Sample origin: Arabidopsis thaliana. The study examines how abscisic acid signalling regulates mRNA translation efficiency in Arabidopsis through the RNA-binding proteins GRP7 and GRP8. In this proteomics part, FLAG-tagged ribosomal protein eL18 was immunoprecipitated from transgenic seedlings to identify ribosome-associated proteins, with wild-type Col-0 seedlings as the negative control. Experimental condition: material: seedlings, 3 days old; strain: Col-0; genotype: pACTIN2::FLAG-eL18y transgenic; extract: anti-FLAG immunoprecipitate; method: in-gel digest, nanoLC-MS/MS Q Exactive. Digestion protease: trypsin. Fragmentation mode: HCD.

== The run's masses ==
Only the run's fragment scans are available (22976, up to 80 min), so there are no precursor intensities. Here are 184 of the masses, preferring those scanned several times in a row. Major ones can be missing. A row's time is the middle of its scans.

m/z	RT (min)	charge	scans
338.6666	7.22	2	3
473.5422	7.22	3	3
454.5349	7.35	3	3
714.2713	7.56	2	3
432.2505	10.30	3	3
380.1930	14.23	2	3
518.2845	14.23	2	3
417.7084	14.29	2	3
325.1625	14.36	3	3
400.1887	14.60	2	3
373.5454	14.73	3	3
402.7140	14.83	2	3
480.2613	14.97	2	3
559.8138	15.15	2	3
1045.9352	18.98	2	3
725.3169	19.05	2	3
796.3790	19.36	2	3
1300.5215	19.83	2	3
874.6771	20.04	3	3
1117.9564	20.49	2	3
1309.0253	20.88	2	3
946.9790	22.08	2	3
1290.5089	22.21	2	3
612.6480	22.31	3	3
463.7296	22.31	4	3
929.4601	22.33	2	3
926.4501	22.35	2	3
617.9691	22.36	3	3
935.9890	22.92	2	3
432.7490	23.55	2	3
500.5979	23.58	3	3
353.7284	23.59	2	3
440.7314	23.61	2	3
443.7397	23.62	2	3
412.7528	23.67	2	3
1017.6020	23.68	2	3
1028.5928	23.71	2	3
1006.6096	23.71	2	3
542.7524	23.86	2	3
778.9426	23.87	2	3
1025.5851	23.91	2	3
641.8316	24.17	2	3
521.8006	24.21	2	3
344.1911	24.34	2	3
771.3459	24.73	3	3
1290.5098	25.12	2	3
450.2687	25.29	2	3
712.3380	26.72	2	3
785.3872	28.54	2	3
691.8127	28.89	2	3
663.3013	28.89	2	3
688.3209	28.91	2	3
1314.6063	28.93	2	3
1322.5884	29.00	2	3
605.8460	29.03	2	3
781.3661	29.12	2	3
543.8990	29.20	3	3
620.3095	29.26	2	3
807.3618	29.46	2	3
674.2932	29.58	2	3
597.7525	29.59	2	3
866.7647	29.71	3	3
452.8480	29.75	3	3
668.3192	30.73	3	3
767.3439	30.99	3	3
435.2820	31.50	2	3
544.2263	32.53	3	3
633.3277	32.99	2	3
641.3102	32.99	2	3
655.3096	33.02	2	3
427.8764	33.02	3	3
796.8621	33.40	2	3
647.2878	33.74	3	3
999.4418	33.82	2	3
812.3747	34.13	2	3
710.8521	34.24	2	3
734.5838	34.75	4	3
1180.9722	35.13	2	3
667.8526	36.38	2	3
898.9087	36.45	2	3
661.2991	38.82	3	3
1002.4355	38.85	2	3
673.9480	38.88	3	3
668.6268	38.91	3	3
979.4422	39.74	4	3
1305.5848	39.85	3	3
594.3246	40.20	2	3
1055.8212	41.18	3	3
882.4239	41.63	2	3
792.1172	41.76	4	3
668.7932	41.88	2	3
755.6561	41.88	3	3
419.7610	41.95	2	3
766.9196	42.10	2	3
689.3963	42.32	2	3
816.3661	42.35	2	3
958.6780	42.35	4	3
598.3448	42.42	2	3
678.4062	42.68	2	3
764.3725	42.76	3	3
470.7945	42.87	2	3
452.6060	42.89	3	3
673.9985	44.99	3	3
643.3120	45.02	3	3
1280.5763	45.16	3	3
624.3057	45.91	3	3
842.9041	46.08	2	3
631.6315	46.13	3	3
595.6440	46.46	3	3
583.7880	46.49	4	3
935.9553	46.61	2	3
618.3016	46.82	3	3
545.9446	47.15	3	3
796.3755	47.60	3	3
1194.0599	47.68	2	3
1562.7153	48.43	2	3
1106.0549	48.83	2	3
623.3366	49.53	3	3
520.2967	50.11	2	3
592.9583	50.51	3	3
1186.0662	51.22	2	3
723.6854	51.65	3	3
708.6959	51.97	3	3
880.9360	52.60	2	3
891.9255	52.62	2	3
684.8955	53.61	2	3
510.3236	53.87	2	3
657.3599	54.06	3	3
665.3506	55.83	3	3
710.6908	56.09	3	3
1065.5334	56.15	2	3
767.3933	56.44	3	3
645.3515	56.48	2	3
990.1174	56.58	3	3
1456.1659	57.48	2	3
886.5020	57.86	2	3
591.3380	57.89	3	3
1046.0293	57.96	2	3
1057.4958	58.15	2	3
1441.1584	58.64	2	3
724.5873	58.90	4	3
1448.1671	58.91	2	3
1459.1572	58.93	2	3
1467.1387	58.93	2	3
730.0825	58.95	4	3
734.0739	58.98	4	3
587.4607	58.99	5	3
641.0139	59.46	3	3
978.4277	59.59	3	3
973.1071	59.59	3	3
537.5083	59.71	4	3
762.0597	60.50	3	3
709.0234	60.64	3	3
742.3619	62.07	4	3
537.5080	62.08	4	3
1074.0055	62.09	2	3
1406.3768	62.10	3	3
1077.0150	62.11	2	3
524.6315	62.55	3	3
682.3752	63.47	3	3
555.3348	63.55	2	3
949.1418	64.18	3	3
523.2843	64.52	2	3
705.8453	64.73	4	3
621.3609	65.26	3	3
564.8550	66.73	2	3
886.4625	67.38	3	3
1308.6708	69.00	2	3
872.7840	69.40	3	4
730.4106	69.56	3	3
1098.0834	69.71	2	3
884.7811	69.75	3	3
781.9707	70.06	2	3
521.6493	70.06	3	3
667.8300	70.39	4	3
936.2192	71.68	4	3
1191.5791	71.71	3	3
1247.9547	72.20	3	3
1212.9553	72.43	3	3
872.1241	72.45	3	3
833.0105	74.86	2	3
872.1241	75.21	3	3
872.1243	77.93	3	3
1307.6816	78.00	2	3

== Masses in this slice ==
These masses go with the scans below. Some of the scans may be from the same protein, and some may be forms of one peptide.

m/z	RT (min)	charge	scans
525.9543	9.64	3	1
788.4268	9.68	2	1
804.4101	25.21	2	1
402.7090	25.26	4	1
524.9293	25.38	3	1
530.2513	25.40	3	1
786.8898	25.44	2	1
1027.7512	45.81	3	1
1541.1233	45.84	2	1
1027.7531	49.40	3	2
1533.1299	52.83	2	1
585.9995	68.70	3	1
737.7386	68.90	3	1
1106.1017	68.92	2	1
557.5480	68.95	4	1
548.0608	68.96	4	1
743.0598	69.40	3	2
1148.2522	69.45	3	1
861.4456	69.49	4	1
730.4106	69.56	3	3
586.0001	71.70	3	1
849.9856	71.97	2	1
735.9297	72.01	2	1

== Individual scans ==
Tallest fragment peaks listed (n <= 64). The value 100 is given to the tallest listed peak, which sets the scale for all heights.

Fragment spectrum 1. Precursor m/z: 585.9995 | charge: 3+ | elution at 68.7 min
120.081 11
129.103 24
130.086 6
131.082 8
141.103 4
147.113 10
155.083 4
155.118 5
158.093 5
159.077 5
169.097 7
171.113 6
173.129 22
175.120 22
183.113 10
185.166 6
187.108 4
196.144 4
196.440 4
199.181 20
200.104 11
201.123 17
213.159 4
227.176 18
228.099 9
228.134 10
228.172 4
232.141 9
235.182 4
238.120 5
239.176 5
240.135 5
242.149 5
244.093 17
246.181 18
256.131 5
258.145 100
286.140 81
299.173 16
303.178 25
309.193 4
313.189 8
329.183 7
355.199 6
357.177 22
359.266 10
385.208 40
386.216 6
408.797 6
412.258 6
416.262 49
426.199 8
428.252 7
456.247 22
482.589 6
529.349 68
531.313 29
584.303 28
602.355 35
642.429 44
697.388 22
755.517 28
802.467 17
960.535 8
Peak annotations:
  147.113 y1
  246.181 y2
  359.266 y3
  531.313 y5
  602.355 y6
  802.467 y8
  960.535 y10
  286.140 b2
  385.208 b3
  456.247 b4
  584.303 b5
  697.388 b6
  129.103 y1-H2O
  130.086 y1-NH3
  228.172 y2-H2O
  428.252 y9-H2O++
  258.145 a2
  131.082 int SA-CO
  159.077 int SA
  169.097 int VS-H2O
  171.113 int VA
  173.129 int SI-CO
  183.113 int SI-H2O
  185.166 int IV-CO
  187.108 int VS
  200.104 int AQ
  201.123 int SI
  213.159 int IV
  242.149 int QI
  244.093 int AGD
  299.173 int VAQ
  313.189 int AQI
  329.183 int SIAG
  357.177 int IAGD
  412.258 int IVAQ
Top candidate: [+57.0215]-DIVAQIVSASIAGDIVK (prob. 0.65); alternatively D[+57.0215]IVAQIVSASIAGDIVK (prob. 0.10)
The fragments leave the site open.
Source protein: Large ribosomal subunit protein uL18z (RPL5A, Q8LBI1) (or a close relative), if the peptide is right

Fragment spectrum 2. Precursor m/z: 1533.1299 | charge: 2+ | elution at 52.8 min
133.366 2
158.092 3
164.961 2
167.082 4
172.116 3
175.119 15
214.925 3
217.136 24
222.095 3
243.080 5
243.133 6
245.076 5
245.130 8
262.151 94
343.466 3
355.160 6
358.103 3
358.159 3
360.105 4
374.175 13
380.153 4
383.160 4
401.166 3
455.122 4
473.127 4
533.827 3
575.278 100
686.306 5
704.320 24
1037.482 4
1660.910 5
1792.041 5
Peak annotations:
  175.119 y1
  262.151 y2
  575.278 y5
  704.320 y6
  1037.482 y9
  245.130 b2
  374.175 b3
  158.092 y1-NH3
  686.306 y6-H2O
  217.136 a2
  243.133 int LE
  245.076 int DE
  360.105 int DDE
  401.166 int PTDS
Top candidate: MLEMDDEYEGNVEATGEDFSVEPTDSR (prob. 0.90)
Source protein: Large ribosomal subunit protein uL18z (RPL5A, Q8LBI1) (or a close relative)

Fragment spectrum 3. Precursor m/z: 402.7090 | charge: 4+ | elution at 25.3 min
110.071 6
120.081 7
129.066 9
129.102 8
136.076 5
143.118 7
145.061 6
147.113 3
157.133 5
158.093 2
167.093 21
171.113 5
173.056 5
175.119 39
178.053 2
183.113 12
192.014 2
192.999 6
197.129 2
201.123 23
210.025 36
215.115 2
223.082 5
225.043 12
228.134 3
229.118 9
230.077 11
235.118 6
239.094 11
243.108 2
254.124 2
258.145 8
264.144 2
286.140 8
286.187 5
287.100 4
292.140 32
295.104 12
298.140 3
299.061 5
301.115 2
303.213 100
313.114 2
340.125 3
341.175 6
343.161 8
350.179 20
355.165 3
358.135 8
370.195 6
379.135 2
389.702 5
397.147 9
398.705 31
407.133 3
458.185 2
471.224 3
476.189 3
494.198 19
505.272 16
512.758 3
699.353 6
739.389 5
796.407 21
Peak annotations:
  175.119 y1
  303.213 y2
  505.272 y4
  699.353 y5
  350.179 y5++
  796.407 y6
  398.705 y6++
  512.758 y8++
  129.066 b2
  471.224 b6
  158.093 y1-NH3
  286.187 y2-NH3
  341.175 y5-H2O++
  389.702 y6-H2O++
  143.118 int GL-CO
  145.061 int DG-CO
  171.113 int GL
  173.056 int DG
  201.123 int LD-CO
  228.134 int GGL
  229.118 int LD
  230.077 int DGG
  264.144 int PH[+57.0215]-CO
  286.140 int LDG
  292.140 int PH[+57.0215]
  343.161 int LDGG
  379.135 int H[+57.0215]SD-H2O
  397.147 int H[+57.0215]SD
  494.198 int PH[+57.0215]SD
  110.071 imm. H
Top candidate: GALDGGLDIPH[+57.0215]SDKR (prob. 0.75)
Source protein: Large ribosomal subunit protein uL18z (RPL5A, Q8LBI1) (or a close relative), if the peptide is right

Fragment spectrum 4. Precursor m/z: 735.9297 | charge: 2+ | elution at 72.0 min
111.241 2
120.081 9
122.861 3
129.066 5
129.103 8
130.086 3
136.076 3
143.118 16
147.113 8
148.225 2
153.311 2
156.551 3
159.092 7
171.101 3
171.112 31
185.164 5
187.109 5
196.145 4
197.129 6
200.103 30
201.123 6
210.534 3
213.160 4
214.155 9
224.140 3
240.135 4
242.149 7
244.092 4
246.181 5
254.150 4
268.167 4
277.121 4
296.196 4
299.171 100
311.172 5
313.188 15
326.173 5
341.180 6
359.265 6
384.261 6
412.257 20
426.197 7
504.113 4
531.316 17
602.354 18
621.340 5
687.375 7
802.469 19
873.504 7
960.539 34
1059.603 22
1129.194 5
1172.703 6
Peak annotations:
  147.113 y1
  246.181 y2
  359.265 y3
  531.316 y5
  602.354 y6
  802.469 y8
  873.504 y9
  960.539 y10
  1059.603 y11
  1172.703 y12
  171.112 b2
  299.171 b3
  412.257 b4
  129.103 y1-H2O
  130.086 y1-NH3
  143.118 a2
  384.261 a4
  129.066 int AG
  185.164 int IV-CO
  187.109 int VS
  200.103 int AQ
  201.123 int SI
  213.160 int IV
  214.155 int QI-CO
  242.149 int QI
  244.092 int AGD
  313.188 int AQI
Top candidate: VAQIVSASIAGDIVK (prob. 0.99)
Source protein: Large ribosomal subunit protein uL18z (RPL5A, Q8LBI1) (or a close relative)

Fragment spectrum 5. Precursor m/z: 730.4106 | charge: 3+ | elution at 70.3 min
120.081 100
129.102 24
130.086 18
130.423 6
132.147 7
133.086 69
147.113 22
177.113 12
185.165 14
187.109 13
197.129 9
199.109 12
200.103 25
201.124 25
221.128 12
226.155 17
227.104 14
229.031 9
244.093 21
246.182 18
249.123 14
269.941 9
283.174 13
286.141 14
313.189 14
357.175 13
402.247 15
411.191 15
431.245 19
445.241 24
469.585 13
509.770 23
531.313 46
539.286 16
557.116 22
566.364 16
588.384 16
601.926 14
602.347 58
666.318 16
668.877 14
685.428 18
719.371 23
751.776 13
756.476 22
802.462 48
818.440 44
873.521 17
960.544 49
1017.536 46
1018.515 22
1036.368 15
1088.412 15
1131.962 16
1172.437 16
Against scan 4, this peptide measures about 718.37 Da heavier. Shared peaks include that scan's y1, y2, y5, y6, y8 and y10. Moved by the same mass: that scan's b3 to 1017.536 (b9 here).
Peak annotations:
  147.113 y1
  246.182 y2
  531.313 y5
  602.347 y6
  802.462 y8
  960.544 y10
  249.123 b2
  719.371 b6
  818.440 b7
  445.241 b8++
  1017.536 b9
  129.102 y1-H2O
  130.086 y1-NH3
  221.128 a2
  187.109 int VS
  200.103 int AQ
  201.124 int SI
  244.093 int AGD
  286.141 int GDI
  313.189 int AQI
  357.175 int IAGD
  120.081 imm. F
Top candidate: FTNKDIVAQIVSASIAGDIVK (prob. 0.99)
Source protein: Large ribosomal subunit protein uL18z (RPL5A, Q8LBI1) (or a close relative)

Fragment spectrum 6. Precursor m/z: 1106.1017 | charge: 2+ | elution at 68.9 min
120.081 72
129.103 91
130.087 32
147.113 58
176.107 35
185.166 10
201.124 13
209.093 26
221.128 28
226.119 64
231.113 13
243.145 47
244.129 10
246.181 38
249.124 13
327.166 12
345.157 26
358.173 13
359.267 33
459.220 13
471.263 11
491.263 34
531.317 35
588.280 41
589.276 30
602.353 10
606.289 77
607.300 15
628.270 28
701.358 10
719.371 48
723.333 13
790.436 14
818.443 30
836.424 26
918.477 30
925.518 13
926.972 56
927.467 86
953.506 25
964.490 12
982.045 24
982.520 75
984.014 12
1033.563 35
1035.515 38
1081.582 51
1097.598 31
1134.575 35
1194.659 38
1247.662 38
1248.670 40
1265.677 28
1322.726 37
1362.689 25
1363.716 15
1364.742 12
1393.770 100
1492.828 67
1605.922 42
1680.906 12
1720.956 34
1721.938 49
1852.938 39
Peak annotations: none
Top candidate: not identified

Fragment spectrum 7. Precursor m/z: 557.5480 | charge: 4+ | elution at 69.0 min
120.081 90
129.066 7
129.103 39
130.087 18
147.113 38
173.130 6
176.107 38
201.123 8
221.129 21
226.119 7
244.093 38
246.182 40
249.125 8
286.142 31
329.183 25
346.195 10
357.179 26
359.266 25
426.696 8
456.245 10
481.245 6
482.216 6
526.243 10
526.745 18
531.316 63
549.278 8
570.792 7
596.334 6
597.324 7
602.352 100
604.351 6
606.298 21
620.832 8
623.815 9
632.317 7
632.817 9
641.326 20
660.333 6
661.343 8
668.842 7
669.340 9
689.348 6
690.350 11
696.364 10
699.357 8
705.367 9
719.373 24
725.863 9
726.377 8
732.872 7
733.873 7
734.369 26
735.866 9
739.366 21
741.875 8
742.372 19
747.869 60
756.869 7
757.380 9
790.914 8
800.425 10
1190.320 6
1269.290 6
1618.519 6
Peak annotations: none
Top candidate: no confident match

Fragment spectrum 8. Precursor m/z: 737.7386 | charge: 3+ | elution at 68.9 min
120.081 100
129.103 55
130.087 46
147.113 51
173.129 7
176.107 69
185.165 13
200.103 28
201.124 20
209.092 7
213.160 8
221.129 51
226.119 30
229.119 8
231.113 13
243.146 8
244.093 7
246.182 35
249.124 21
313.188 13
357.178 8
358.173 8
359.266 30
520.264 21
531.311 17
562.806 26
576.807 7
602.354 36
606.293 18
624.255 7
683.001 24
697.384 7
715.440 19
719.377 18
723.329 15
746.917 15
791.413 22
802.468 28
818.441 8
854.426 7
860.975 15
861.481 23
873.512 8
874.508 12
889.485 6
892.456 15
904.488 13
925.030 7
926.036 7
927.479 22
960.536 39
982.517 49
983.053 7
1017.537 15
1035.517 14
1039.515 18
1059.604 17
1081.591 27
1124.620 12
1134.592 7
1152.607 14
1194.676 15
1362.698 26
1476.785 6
Peak annotations: none
Top candidate: not identified

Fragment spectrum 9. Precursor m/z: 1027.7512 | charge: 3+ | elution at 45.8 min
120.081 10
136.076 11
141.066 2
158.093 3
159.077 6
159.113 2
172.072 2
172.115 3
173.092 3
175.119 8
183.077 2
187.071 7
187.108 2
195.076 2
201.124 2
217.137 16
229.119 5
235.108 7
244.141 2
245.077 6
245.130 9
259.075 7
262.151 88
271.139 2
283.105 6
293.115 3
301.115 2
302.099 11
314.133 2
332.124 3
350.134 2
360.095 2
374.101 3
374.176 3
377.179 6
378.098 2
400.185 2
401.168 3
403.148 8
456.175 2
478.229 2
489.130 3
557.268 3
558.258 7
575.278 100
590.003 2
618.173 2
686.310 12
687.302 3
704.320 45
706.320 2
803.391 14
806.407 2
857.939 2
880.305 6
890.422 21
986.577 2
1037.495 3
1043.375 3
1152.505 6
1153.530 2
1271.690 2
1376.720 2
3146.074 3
Compared with scan 2, this peptide measures about 15.99 Da heavier. Shared peaks include scan 2's b2, b3, y1, y2, y5, y6 and y9.
Peak annotations:
  175.119 y1
  262.151 y2
  377.179 y3
  478.229 y4
  575.278 y5
  704.320 y6
  803.391 y7
  890.422 y8
  1037.495 y9
  1152.505 y10
  245.130 b2
  374.176 b3
  880.305 b7
  1043.375 b8
  158.093 y1-NH3
  244.141 y2-H2O
  557.268 y5-H2O
  558.258 y5-NH3
  686.310 y6-H2O
  687.302 y6-NH3
  217.137 a2
  141.066 int TG-H2O
  159.077 int TG
  159.113 int SV-CO
  172.072 int GN
  173.092 int AT
  187.071 int EG
  187.108 int SV
  201.124 int VE-CO
  229.119 int VE
  235.108 int FS
  245.077 int DE
  271.139 int GNV
  283.105 int EGN-H2O
  293.115 int EY
  301.115 int EGN
  302.099 int GED
  314.133 int PTD
  332.124 int YEG-H2O
  350.134 int YEG
  378.098 int M[+15.9949]DD
  400.185 int EGNV
  401.168 int PTDS
  403.148 int TGED
  120.081 imm. F
  136.076 imm. Y
Top candidate: MLEM[+15.9949]DDEYEGNVEATGEDFSVEPTDSR (prob. 0.99)
Source protein: Large ribosomal subunit protein uL18z (RPL5A, Q8LBI1) (or a close relative)

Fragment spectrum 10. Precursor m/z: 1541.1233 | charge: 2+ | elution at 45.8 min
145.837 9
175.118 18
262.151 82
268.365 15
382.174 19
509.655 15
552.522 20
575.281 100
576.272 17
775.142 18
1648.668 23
Peak annotations:
  175.118 y1
  262.151 y2
  575.281 y5
Top candidate: MLEM[+15.9949]DDEYEGNVEATGEDFSVEPTDSR (prob. 0.30); alternatively M[+15.9949]LEMDDEYEGNVEATGEDFSVEPTDSR (prob. 0.30)
The fragments leave the site open.
Source protein: Large ribosomal subunit protein uL18z (RPL5A, Q8LBI1) (or a close relative), if the peptide is right

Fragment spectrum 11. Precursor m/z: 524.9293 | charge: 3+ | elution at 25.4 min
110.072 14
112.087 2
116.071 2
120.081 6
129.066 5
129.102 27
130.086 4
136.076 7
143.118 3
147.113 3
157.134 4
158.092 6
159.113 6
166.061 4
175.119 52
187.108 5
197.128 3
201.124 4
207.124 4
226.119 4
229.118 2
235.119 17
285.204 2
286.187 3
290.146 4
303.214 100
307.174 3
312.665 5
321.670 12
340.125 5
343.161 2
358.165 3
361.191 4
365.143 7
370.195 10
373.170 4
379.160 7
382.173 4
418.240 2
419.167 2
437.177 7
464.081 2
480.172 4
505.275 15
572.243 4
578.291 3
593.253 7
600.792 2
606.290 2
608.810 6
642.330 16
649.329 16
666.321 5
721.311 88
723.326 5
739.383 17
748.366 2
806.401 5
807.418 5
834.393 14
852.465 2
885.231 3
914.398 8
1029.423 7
Peak annotations:
  175.119 y1
  303.214 y2
  418.240 y3
  505.275 y4
  642.330 y5
  321.670 y5++
  739.383 y6
  370.195 y6++
  852.465 y7
  666.321 y12++
  129.066 b2
  379.160 b4
  606.290 b7
  721.311 b8
  834.393 b9
  158.092 y1-NH3
  285.204 y2-H2O
  286.187 y2-NH3
  312.665 y5-H2O++
  361.191 y6-H2O++
  578.291 a7
  806.401 a9
  201.124 int LD-CO
  207.124 int PH-CO
  229.118 int LD
  235.119 int PH
  340.125 int HSD
  343.161 int GGLD
  365.143 int LD[+21.9819]GG
  437.177 int PHSD
  110.072 imm. H
  112.087 imm. R-NH3
Top candidate: GALDGGLDIPHSDKR with a sodium ion in place of a proton (+21.982 Da) (unlocalised) (prob. 0.90)
Source protein: Large ribosomal subunit protein uL18z (RPL5A, Q8LBI1) (or a close relative)

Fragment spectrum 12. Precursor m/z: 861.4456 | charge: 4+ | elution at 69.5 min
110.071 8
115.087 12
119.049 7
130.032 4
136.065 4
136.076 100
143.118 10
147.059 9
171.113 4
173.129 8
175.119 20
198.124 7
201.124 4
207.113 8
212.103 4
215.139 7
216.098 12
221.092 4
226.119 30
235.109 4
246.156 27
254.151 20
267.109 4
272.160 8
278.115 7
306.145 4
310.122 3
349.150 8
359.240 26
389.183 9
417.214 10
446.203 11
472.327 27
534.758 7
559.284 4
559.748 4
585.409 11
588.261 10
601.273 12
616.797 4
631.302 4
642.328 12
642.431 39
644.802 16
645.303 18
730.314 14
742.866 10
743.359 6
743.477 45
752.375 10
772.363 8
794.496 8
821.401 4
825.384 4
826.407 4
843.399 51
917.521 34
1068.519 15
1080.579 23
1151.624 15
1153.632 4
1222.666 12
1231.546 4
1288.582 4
Peak annotations:
  175.119 y1
  246.156 y2
  359.240 y3
  472.327 y4
  585.409 y5
  642.431 y6
  743.477 y7
  917.521 y8
  1080.579 y9
  1151.624 y10
  1222.666 y11
  601.273 b6
  730.314 b7
  843.399 b8
  1068.519 b10
  534.758 b10++
  644.802 b12++
  212.103 b3-H2O
  446.203 b5-H2O
  825.384 b8-H2O
  742.866 b14-H2O++
  743.359 b14-NH3++
  821.401 b16-NH3++
  143.118 int GL-CO
  171.113 int GL
  173.129 int TV-CO
  198.124 int PQ-CO
  201.124 int TV
  207.113 int AY-CO
  215.139 int LT
  216.098 int TN
  221.092 int YG
  226.119 int PQ
  235.109 int AY
  254.151 int GLT-H2O
  267.109 int HE
  272.160 int GLT
  278.115 int NY
  306.145 int AYA
  349.150 int QYG
  389.183 int PQY
  559.284 int PQYGL
  110.071 imm. H
  136.076 imm. Y
  645.303 b12++ 13C
Top candidate: ASAYAHELPQYGLTVGLTNYAAAYC[+71.0371]TGLLLAR (prob. 0.90)
Source protein: Large ribosomal subunit protein uL18z (RPL5A, Q8LBI1) (or a close relative)

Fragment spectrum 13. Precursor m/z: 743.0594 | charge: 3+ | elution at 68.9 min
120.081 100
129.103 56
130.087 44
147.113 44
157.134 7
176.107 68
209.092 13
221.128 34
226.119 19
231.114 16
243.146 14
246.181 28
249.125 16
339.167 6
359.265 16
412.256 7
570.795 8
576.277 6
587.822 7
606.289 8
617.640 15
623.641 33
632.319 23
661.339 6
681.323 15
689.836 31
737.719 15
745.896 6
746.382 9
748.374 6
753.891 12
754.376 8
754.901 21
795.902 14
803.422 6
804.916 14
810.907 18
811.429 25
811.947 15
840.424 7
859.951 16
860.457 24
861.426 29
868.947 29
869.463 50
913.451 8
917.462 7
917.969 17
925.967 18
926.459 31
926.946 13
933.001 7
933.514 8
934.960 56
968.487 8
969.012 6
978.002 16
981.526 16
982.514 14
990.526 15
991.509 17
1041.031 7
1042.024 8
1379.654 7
Peak annotations:
  147.113 y1
  246.181 y2
  359.265 y3
  840.424 y8
  754.901 y15++
  868.947 y17++
  933.001 y18++
  249.125 b2
  606.289 b5
  934.960 b18++
  991.509 b19++
  1041.031 b20++
  129.103 y1-H2O
  130.087 y1-NH3
  661.339 y13-NH3++
  745.896 y15-H2O++
  746.382 y15-NH3++
  859.951 y17-H2O++
  860.457 y17-NH3++
  981.526 y19-NH3++
  231.114 b2-H2O
  925.967 b18-H2O++
  926.459 b18-NH3++
  221.128 a2
  243.146 int NK
  412.256 int IVAQ
  120.081 imm. F
Top candidate: FTNKDIVAQIVSASIAGDIVK with a calcium ion in place of two protons (+37.947 Da) (unlocalised) (prob. 0.40)
Source protein: Large ribosomal subunit protein uL18z (RPL5A, Q8LBI1) (or a close relative), if the peptide is right

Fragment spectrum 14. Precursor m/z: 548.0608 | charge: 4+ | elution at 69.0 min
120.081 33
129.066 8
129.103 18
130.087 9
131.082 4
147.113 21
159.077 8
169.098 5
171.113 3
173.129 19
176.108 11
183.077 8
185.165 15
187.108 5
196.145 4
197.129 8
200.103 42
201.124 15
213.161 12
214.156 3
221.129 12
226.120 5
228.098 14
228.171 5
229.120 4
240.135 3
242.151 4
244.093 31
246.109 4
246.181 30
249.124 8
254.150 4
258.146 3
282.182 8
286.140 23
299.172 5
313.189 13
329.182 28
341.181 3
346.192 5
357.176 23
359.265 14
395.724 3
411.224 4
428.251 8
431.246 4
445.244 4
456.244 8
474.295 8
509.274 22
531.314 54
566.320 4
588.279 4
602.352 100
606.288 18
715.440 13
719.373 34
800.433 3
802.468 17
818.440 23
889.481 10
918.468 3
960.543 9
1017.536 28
The same neutral mass as scan 5, at another charge. Recurring here: scan 5's b8++, b9, y1, y2, y5, y6, y8 and y10.
Peak annotations:
  147.113 y1
  246.181 y2
  359.265 y3
  474.295 y4
  531.314 y5
  602.352 y6
  715.440 y7
  802.468 y8
  960.543 y10
  249.124 b2
  606.288 b5
  719.373 b6
  818.440 b7
  889.481 b8
  445.244 b8++
  1017.536 b9
  509.274 b9++
  129.103 y1-H2O
  130.087 y1-NH3
  228.171 y2-H2O
  428.251 y9-H2O++
  588.279 b5-H2O
  800.433 b7-H2O
  221.129 a2
  129.066 int AG
  131.082 int SA-CO
  159.077 int SA
  169.098 int VS-H2O
  171.113 int VA
  173.129 int SI-CO
  185.165 int IV-CO
  187.108 int VS
  200.103 int AQ
  201.124 int SI
  213.161 int IV
  214.156 int QI-CO
  228.098 int SAS-H2O
  229.120 int DI
  240.135 int VSA-H2O
  242.151 int QI
  244.093 int AGD
  246.109 int SAS
  258.146 int VSA
  286.140 int GDI
  299.172 int VAQ
  313.189 int AQI
  329.182 int SIAG
  357.176 int IAGD
  120.081 imm. F
Top candidate: FTNKDIVAQIVSASIAGDIVK (prob. 0.99)
Source protein: Large ribosomal subunit protein uL18z (RPL5A, Q8LBI1) (or a close relative)

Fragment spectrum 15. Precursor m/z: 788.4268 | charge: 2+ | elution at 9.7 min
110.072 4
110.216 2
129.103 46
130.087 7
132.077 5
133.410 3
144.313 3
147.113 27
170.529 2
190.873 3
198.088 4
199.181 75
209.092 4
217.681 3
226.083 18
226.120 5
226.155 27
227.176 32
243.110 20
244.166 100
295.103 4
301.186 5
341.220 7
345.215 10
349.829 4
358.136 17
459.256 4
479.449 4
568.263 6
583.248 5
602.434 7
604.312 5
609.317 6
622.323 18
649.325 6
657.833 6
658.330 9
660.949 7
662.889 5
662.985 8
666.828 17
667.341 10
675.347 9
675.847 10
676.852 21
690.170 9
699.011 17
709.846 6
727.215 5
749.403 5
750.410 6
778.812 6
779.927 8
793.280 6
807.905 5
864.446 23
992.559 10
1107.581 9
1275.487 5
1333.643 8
Peak annotations:
  147.113 y1
  244.166 y2
  345.215 y3
  459.256 y4
  622.323 y5
  750.410 y6
  992.559 y8
  1107.581 y9
  675.347 y11++
  227.176 b2
  341.220 b3
  129.103 y1-H2O
  130.087 y1-NH3
  226.155 y2-H2O
  604.312 y5-H2O
  609.317 y10-H2O++
  666.828 y11-NH3++
  658.330 b11-NH3++
  199.181 a2
  779.927 p-NH3++
  243.110 int NQ
  358.136 int NQD
  675.847 y11++ 13C
Top candidate: LINQDKNKYNTPK (prob. 0.99)
Source protein: Large ribosomal subunit protein uL18z (RPL5A, Q8LBI1) (or a close relative)

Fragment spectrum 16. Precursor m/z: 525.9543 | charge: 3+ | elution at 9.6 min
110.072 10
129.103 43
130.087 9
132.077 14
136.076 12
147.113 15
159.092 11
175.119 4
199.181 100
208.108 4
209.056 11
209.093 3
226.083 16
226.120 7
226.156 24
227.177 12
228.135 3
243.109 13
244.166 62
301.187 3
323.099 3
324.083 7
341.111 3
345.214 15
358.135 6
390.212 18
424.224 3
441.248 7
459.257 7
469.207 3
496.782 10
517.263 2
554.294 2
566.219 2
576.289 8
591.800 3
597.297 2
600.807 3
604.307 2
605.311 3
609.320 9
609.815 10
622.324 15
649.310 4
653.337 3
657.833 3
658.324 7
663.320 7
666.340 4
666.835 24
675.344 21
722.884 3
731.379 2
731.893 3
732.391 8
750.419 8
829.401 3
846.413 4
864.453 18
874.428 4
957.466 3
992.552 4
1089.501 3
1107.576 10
Same neutral mass as scan 15, at another charge and at about the same time. The peaks in common include scan 15's y2, y3, y4, y5, y6, y8, y9 and y11++.
Peak annotations:
  147.113 y1
  244.166 y2
  345.214 y3
  459.257 y4
  622.324 y5
  750.419 y6
  864.453 y7
  992.552 y8
  496.782 y8++
  1107.576 y9
  554.294 y9++
  675.344 y11++
  731.893 y12++
  227.177 b2
  129.103 y1-H2O
  130.087 y1-NH3
  226.156 y2-H2O
  441.248 y4-H2O
  604.307 y5-H2O
  424.224 y7-NH3++
  609.320 y10-H2O++
  609.815 y10-NH3++
  666.340 y11-H2O++
  666.835 y11-NH3++
  722.884 y12-H2O++
  657.833 b11-H2O++
  658.324 b11-NH3++
  199.181 a2
  228.135 int IN
  243.109 int NQ
  358.135 int NQD
  136.076 imm. Y
Top candidate: LINQDKNKYNTPK (prob. 0.99)
Source protein: Large ribosomal subunit protein uL18z (RPL5A, Q8LBI1) (or a close relative)

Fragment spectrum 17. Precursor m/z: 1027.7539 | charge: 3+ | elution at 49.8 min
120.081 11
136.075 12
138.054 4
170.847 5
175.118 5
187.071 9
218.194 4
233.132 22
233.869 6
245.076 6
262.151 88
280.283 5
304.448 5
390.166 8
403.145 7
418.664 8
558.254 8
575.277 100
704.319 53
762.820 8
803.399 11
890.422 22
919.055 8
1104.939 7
The same precursor as scan 9, but 4 min later. A modification may sit on another residue here, which would move the fragments between the two sites. The peaks in common include that scan's y1, y2, y5, y6, y7 and y8.
Peak annotations:
  175.118 y1
  262.151 y2
  575.277 y5
  704.319 y6
  803.399 y7
  890.422 y8
  390.166 b3
  558.254 y5-NH3
  233.132 a2
  187.071 int EG
  245.076 int DE
  403.145 int TGED
  120.081 imm. F
  136.075 imm. Y
Top candidate: M[+15.9949]LEMDDEYEGNVEATGEDFSVEPTDSR (prob. 0.65); alternatively MLEM[+15.9949]DDEYEGNVEATGEDFSVEPTDSR (prob. 0.20)
The fragments leave the site open.
Source protein: Large ribosomal subunit protein uL18z (RPL5A, Q8LBI1) (or a close relative)

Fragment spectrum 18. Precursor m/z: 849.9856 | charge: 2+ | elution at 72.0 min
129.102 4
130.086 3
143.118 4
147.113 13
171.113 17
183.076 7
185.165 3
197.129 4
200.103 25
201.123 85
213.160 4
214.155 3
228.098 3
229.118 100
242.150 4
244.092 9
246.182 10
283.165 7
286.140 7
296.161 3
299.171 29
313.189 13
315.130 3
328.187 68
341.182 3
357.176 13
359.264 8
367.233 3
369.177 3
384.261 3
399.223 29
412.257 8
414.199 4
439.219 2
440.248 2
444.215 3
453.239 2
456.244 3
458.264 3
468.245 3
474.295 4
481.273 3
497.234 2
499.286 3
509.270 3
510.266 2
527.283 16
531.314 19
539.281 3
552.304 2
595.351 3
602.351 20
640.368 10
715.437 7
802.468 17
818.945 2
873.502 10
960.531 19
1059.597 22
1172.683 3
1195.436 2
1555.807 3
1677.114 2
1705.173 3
Compared with scan 4, this peptide measures about 228.11 Da heavier. Recurring here: scan 4's y3, y5, y6, y8, y9, y10, y11 and y12. Moved by the same mass: scan 4's b2 to 399.223 (b4 here), b3 to 527.283 (b5 here), b4 to 640.368 (b6 here).
Peak annotations:
  147.113 y1
  246.182 y2
  359.264 y3
  474.295 y4
  531.314 y5
  602.351 y6
  715.437 y7
  802.468 y8
  873.502 y9
  960.531 y10
  1059.597 y11
  1172.683 y12
  229.118 b2
  328.187 b3
  399.223 b4
  527.283 b5
  640.368 b6
  129.102 y1-H2O
  130.086 y1-NH3
  509.270 b5-H2O
  201.123 a2
  499.286 a5
  143.118 int VA-CO
  171.113 int VA
  185.165 int IV-CO
  200.103 int AQ
  213.160 int IV
  214.155 int QI-CO
  242.150 int QI
  244.092 int AGD
  286.140 int GDI
  299.171 int VAQ
  313.189 int AQI
  357.176 int IAGD
  412.257 int IVAQ
Top candidate: DIVAQIVSASIAGDIVK (prob. 0.99)
Source protein: Large ribosomal subunit protein uL18z (RPL5A, Q8LBI1) (or a close relative)

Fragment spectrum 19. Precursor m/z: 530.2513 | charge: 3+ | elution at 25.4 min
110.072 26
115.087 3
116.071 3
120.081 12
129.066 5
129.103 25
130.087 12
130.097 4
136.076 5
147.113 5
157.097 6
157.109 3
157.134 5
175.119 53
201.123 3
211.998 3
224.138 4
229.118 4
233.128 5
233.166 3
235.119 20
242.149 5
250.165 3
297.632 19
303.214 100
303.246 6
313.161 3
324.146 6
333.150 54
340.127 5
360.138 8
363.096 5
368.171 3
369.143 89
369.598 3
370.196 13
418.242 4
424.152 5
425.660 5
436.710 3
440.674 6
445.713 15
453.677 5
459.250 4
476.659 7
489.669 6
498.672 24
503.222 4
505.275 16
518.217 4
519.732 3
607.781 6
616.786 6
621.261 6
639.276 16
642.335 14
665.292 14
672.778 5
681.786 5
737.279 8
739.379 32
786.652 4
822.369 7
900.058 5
Compared with scan 11, this peptide measures about 15.97 Da heavier. Shared peaks include that scan's b2, y1, y2, y3, y4, y5, y6 and y6++. Moved by the same mass: that scan's b8 to 737.279.
Peak annotations:
  175.119 y1
  303.214 y2
  418.242 y3
  505.275 y4
  642.335 y5
  739.379 y6
  370.196 y6++
  503.222 y8++
  616.786 y11++
  129.066 b2
  242.149 b3
  737.279 b8
  157.109 y1-H2O
  313.161 y5-NH3++
  607.781 y11-H2O++
  665.292 y12-H2O++
  224.138 b3-H2O
  201.123 int LD-CO
  229.118 int LD
  235.119 int PH
  340.127 int HSD
  110.072 imm. H
Top candidate: GALDGGLDIPHSDKR + a calcium ion in place of two protons (+37.947 Da) (site open) (prob. 0.90)
Source protein: Large ribosomal subunit protein uL18z (RPL5A, Q8LBI1) (or a close relative)

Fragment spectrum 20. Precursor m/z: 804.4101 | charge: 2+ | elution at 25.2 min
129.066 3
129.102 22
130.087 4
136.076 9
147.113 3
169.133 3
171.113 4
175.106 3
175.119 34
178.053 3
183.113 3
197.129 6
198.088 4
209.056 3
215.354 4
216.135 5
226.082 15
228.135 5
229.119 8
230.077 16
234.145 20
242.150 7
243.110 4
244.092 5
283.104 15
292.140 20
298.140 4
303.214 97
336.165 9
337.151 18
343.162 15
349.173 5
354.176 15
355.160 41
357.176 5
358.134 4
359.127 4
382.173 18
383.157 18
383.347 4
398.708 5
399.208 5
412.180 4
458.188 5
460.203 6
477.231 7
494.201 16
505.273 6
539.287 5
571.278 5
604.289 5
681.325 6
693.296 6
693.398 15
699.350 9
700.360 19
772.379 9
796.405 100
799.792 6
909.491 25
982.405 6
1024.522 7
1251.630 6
Against scan 19, this peptide measures about 19.07 Da heavier. Shared peaks include that scan's b2, b3, y1, y2 and y4.
Peak annotations:
  175.119 y1
  303.214 y2
  505.273 y4
  699.350 y5
  796.405 y6
  909.491 y7
  1024.522 y8
  1251.630 y11
  129.066 b2
  242.150 b3
  357.176 b4
  681.325 b8-H2O
  228.135 int GGL
  230.077 int DGG
  343.162 int LDGG
  494.201 int PH[+57.0215]SD
Top candidate: GALDGGLDIPH[+57.0215]SDKR (prob. 0.70)
Source protein: Large ribosomal subunit protein uL18z (RPL5A, Q8LBI1) (or a close relative), if the peptide is right

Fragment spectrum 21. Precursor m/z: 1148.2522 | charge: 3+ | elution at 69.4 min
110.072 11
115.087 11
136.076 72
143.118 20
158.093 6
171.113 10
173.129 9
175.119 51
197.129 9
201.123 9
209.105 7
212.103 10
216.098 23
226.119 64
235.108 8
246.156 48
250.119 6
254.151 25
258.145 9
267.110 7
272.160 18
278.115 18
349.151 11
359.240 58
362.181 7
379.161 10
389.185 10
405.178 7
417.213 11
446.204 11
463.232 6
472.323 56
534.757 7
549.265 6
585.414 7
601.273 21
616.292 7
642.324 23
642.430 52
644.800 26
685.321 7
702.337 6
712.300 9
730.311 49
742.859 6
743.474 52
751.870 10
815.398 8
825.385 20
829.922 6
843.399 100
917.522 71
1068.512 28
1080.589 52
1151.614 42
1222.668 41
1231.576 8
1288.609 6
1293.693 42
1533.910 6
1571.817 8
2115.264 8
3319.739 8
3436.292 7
The same neutral mass as scan 12, in a different charge state and at about the same time. Shared peaks include that scan's y4, y5, y6, y7, y8, y9, y10 and y11.
Peak annotations:
  175.119 y1
  246.156 y2
  359.240 y3
  472.323 y4
  585.414 y5
  642.430 y6
  743.474 y7
  917.522 y8
  1080.589 y9
  1151.614 y10
  1222.668 y11
  1293.693 y12
  601.273 b6
  730.311 b7
  843.399 b8
  1068.512 b10
  534.757 b10++
  1231.576 b11
  616.292 b11++
  1288.609 b12
  644.800 b12++
  751.870 b14++
  829.922 b16++
  158.093 y1-NH3
  212.103 b3-H2O
  446.204 b5-H2O
  712.300 b7-H2O
  825.385 b8-H2O
  742.859 b14-H2O++
  143.118 int GL-CO
  171.113 int GL
  173.129 int TV-CO
  201.123 int TV
  209.105 int AH
  216.098 int TN
  226.119 int PQ
  235.108 int AY
  250.119 int NY-CO
  254.151 int GLT-H2O
  258.145 int TVG
  267.110 int HE
  272.160 int GLT
  278.115 int NY
  349.151 int QYG
  379.161 int TNY
  389.185 int PQY
  110.072 imm. H
  136.076 imm. Y
Top candidate: ASAYAHELPQYGLTVGLTNYAAAYC[+71.0371]TGLLLAR (prob. 0.90)
Source protein: Large ribosomal subunit protein uL18z (RPL5A, Q8LBI1) (or a close relative)

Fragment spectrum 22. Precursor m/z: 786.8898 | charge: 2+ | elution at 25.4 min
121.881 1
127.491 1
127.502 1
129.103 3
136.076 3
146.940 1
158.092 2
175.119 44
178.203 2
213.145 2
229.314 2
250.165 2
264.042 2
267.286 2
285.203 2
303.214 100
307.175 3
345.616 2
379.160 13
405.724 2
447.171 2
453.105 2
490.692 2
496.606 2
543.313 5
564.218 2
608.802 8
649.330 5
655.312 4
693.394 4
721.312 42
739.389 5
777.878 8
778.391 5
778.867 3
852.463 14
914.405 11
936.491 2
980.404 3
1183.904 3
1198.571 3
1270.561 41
Peak annotations:
  175.119 y1
  303.214 y2
  739.389 y6
  852.463 y7
  379.160 b4
  721.312 b8
  1270.561 b13
  158.092 y1-NH3
  285.203 y2-H2O
  777.878 p-H2O++
Top candidate: GALDGGLDIPHSDKR with a sodium ion in place of a proton (+21.982 Da); the site is not settled (prob. 0.25)
Source protein: Large ribosomal subunit protein uL18z (RPL5A, Q8LBI1) (or a close relative), if the peptide is right

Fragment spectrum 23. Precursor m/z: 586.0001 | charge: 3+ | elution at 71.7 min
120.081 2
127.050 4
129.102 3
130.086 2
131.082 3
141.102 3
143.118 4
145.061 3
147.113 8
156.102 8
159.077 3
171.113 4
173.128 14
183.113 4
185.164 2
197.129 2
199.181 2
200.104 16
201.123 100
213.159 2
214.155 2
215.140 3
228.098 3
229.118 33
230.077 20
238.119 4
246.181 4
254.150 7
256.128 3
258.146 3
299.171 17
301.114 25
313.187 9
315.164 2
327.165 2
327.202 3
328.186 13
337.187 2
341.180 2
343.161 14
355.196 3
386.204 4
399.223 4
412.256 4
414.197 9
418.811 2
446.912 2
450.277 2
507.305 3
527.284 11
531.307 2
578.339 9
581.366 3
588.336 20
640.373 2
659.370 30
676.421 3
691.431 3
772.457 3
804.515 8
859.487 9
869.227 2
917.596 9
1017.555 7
Against scan 18, the neutral mass is about 57.02 Da heavier. Shared peaks include scan 18's b2, b3, b4, b5, b6, y1 and y2. Moved by the same mass: scan 18's y4 to 531.307, y5 to 588.336, y6 to 659.370, y7 to 772.457, y8 to 859.487.
Peak annotations:
  147.113 y1
  246.181 y2
  531.307 y4
  588.336 y5
  659.370 y6
  772.457 y7
  859.487 y8
  1017.555 y10
  229.118 b2
  328.186 b3
  399.223 b4
  527.284 b5
  640.373 b6
  129.102 y1-H2O
  130.086 y1-NH3
  201.123 a2
  131.082 int SA-CO
  143.118 int VA-CO
  159.077 int SA
  171.113 int VA
  185.164 int IV-CO
  200.104 int AQ
  213.159 int IV
  230.077 int GD[+57.0215]
  258.146 int VSA
  299.171 int VAQ
  301.114 int AGD[+57.0215]
  313.187 int AQI
  343.161 int GD[+57.0215]I
  412.256 int IVAQ
  414.197 int IAGD[+57.0215]
Top candidate: DIVAQIVSASIAGD[+57.0215]IVK (prob. 0.70)
Source protein: Large ribosomal subunit protein uL18z (RPL5A, Q8LBI1) (or a close relative), if the peptide is right

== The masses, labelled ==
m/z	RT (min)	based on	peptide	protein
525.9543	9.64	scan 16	LINQDKNKYNTPK	RPL5A (or a close relative)
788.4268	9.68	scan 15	LINQDKNKYNTPK	RPL5A (or a close relative)
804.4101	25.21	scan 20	GALDGGLDIPH[+57.0215]SDKR (uncertain)	RPL5A (or a close relative), if the peptide is right
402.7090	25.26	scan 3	GALDGGLDIPH[+57.0215]SDKR (uncertain)	RPL5A (or a close relative), if the peptide is right
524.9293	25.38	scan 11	GALDGGLDIPHSDKR with a sodium ion in place of a proton (+21.982 Da) (unlocalised)	RPL5A (or a close relative)
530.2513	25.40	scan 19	GALDGGLDIPHSDKR, carrying a calcium ion in place of two protons (+37.947 Da) at an undetermined site	RPL5A (or a close relative)
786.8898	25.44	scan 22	GALDGGLDIPHSDKR plus a sodium ion in place of a proton (+21.982 Da), site not determined (only a guess)	RPL5A (or a close relative), if the peptide is right
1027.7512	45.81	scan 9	MLEM[+15.9949]DDEYEGNVEATGEDFSVEPTDSR	RPL5A (or a close relative)
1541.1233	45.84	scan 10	MLEM[+15.9949]DDEYEGNVEATGEDFSVEPTDSR (only a guess)	RPL5A (or a close relative), if the peptide is right
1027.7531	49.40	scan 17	M[+15.9949]LEMDDEYEGNVEATGEDFSVEPTDSR (site uncertain)	RPL5A (or a close relative)
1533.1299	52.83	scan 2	MLEMDDEYEGNVEATGEDFSVEPTDSR	RPL5A (or a close relative)
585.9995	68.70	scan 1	[+57.0215]-DIVAQIVSASIAGDIVK (uncertain)	RPL5A (or a close relative), if the peptide is right
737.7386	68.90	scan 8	no label	-
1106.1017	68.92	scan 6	no label	-
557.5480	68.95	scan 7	no label	-
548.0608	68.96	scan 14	FTNKDIVAQIVSASIAGDIVK	RPL5A (or a close relative)
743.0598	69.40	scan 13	FTNKDIVAQIVSASIAGDIVK plus a calcium ion in place of two protons (+37.947 Da), site not determined (only a guess)	RPL5A (or a close relative), if the peptide is right
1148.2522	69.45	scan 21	ASAYAHELPQYGLTVGLTNYAAAYC[+71.0371]TGLLLAR	RPL5A (or a close relative)
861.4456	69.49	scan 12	ASAYAHELPQYGLTVGLTNYAAAYC[+71.0371]TGLLLAR	RPL5A (or a close relative)
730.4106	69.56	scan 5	FTNKDIVAQIVSASIAGDIVK	RPL5A (or a close relative)
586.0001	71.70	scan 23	DIVAQIVSASIAGD[+57.0215]IVK (uncertain)	RPL5A (or a close relative), if the peptide is right
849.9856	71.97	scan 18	DIVAQIVSASIAGDIVK	RPL5A (or a close relative)
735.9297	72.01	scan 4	VAQIVSASIAGDIVK	RPL5A (or a close relative)

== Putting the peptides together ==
- Scans 2, 4, 5, 9, 11, 12, 14, 15, 16, 17, 18, 19 and 21: 7 peptides of Large ribosomal subunit protein uL18z (RPL5A, Q8LBI1). These scans cover residues 36-48, 55-107, 112-138 and 164-178 of its 301 residues. Each could also come from a close relative. Scans 1, 3, 10, 13, 20, 22 and 23 may belong here too.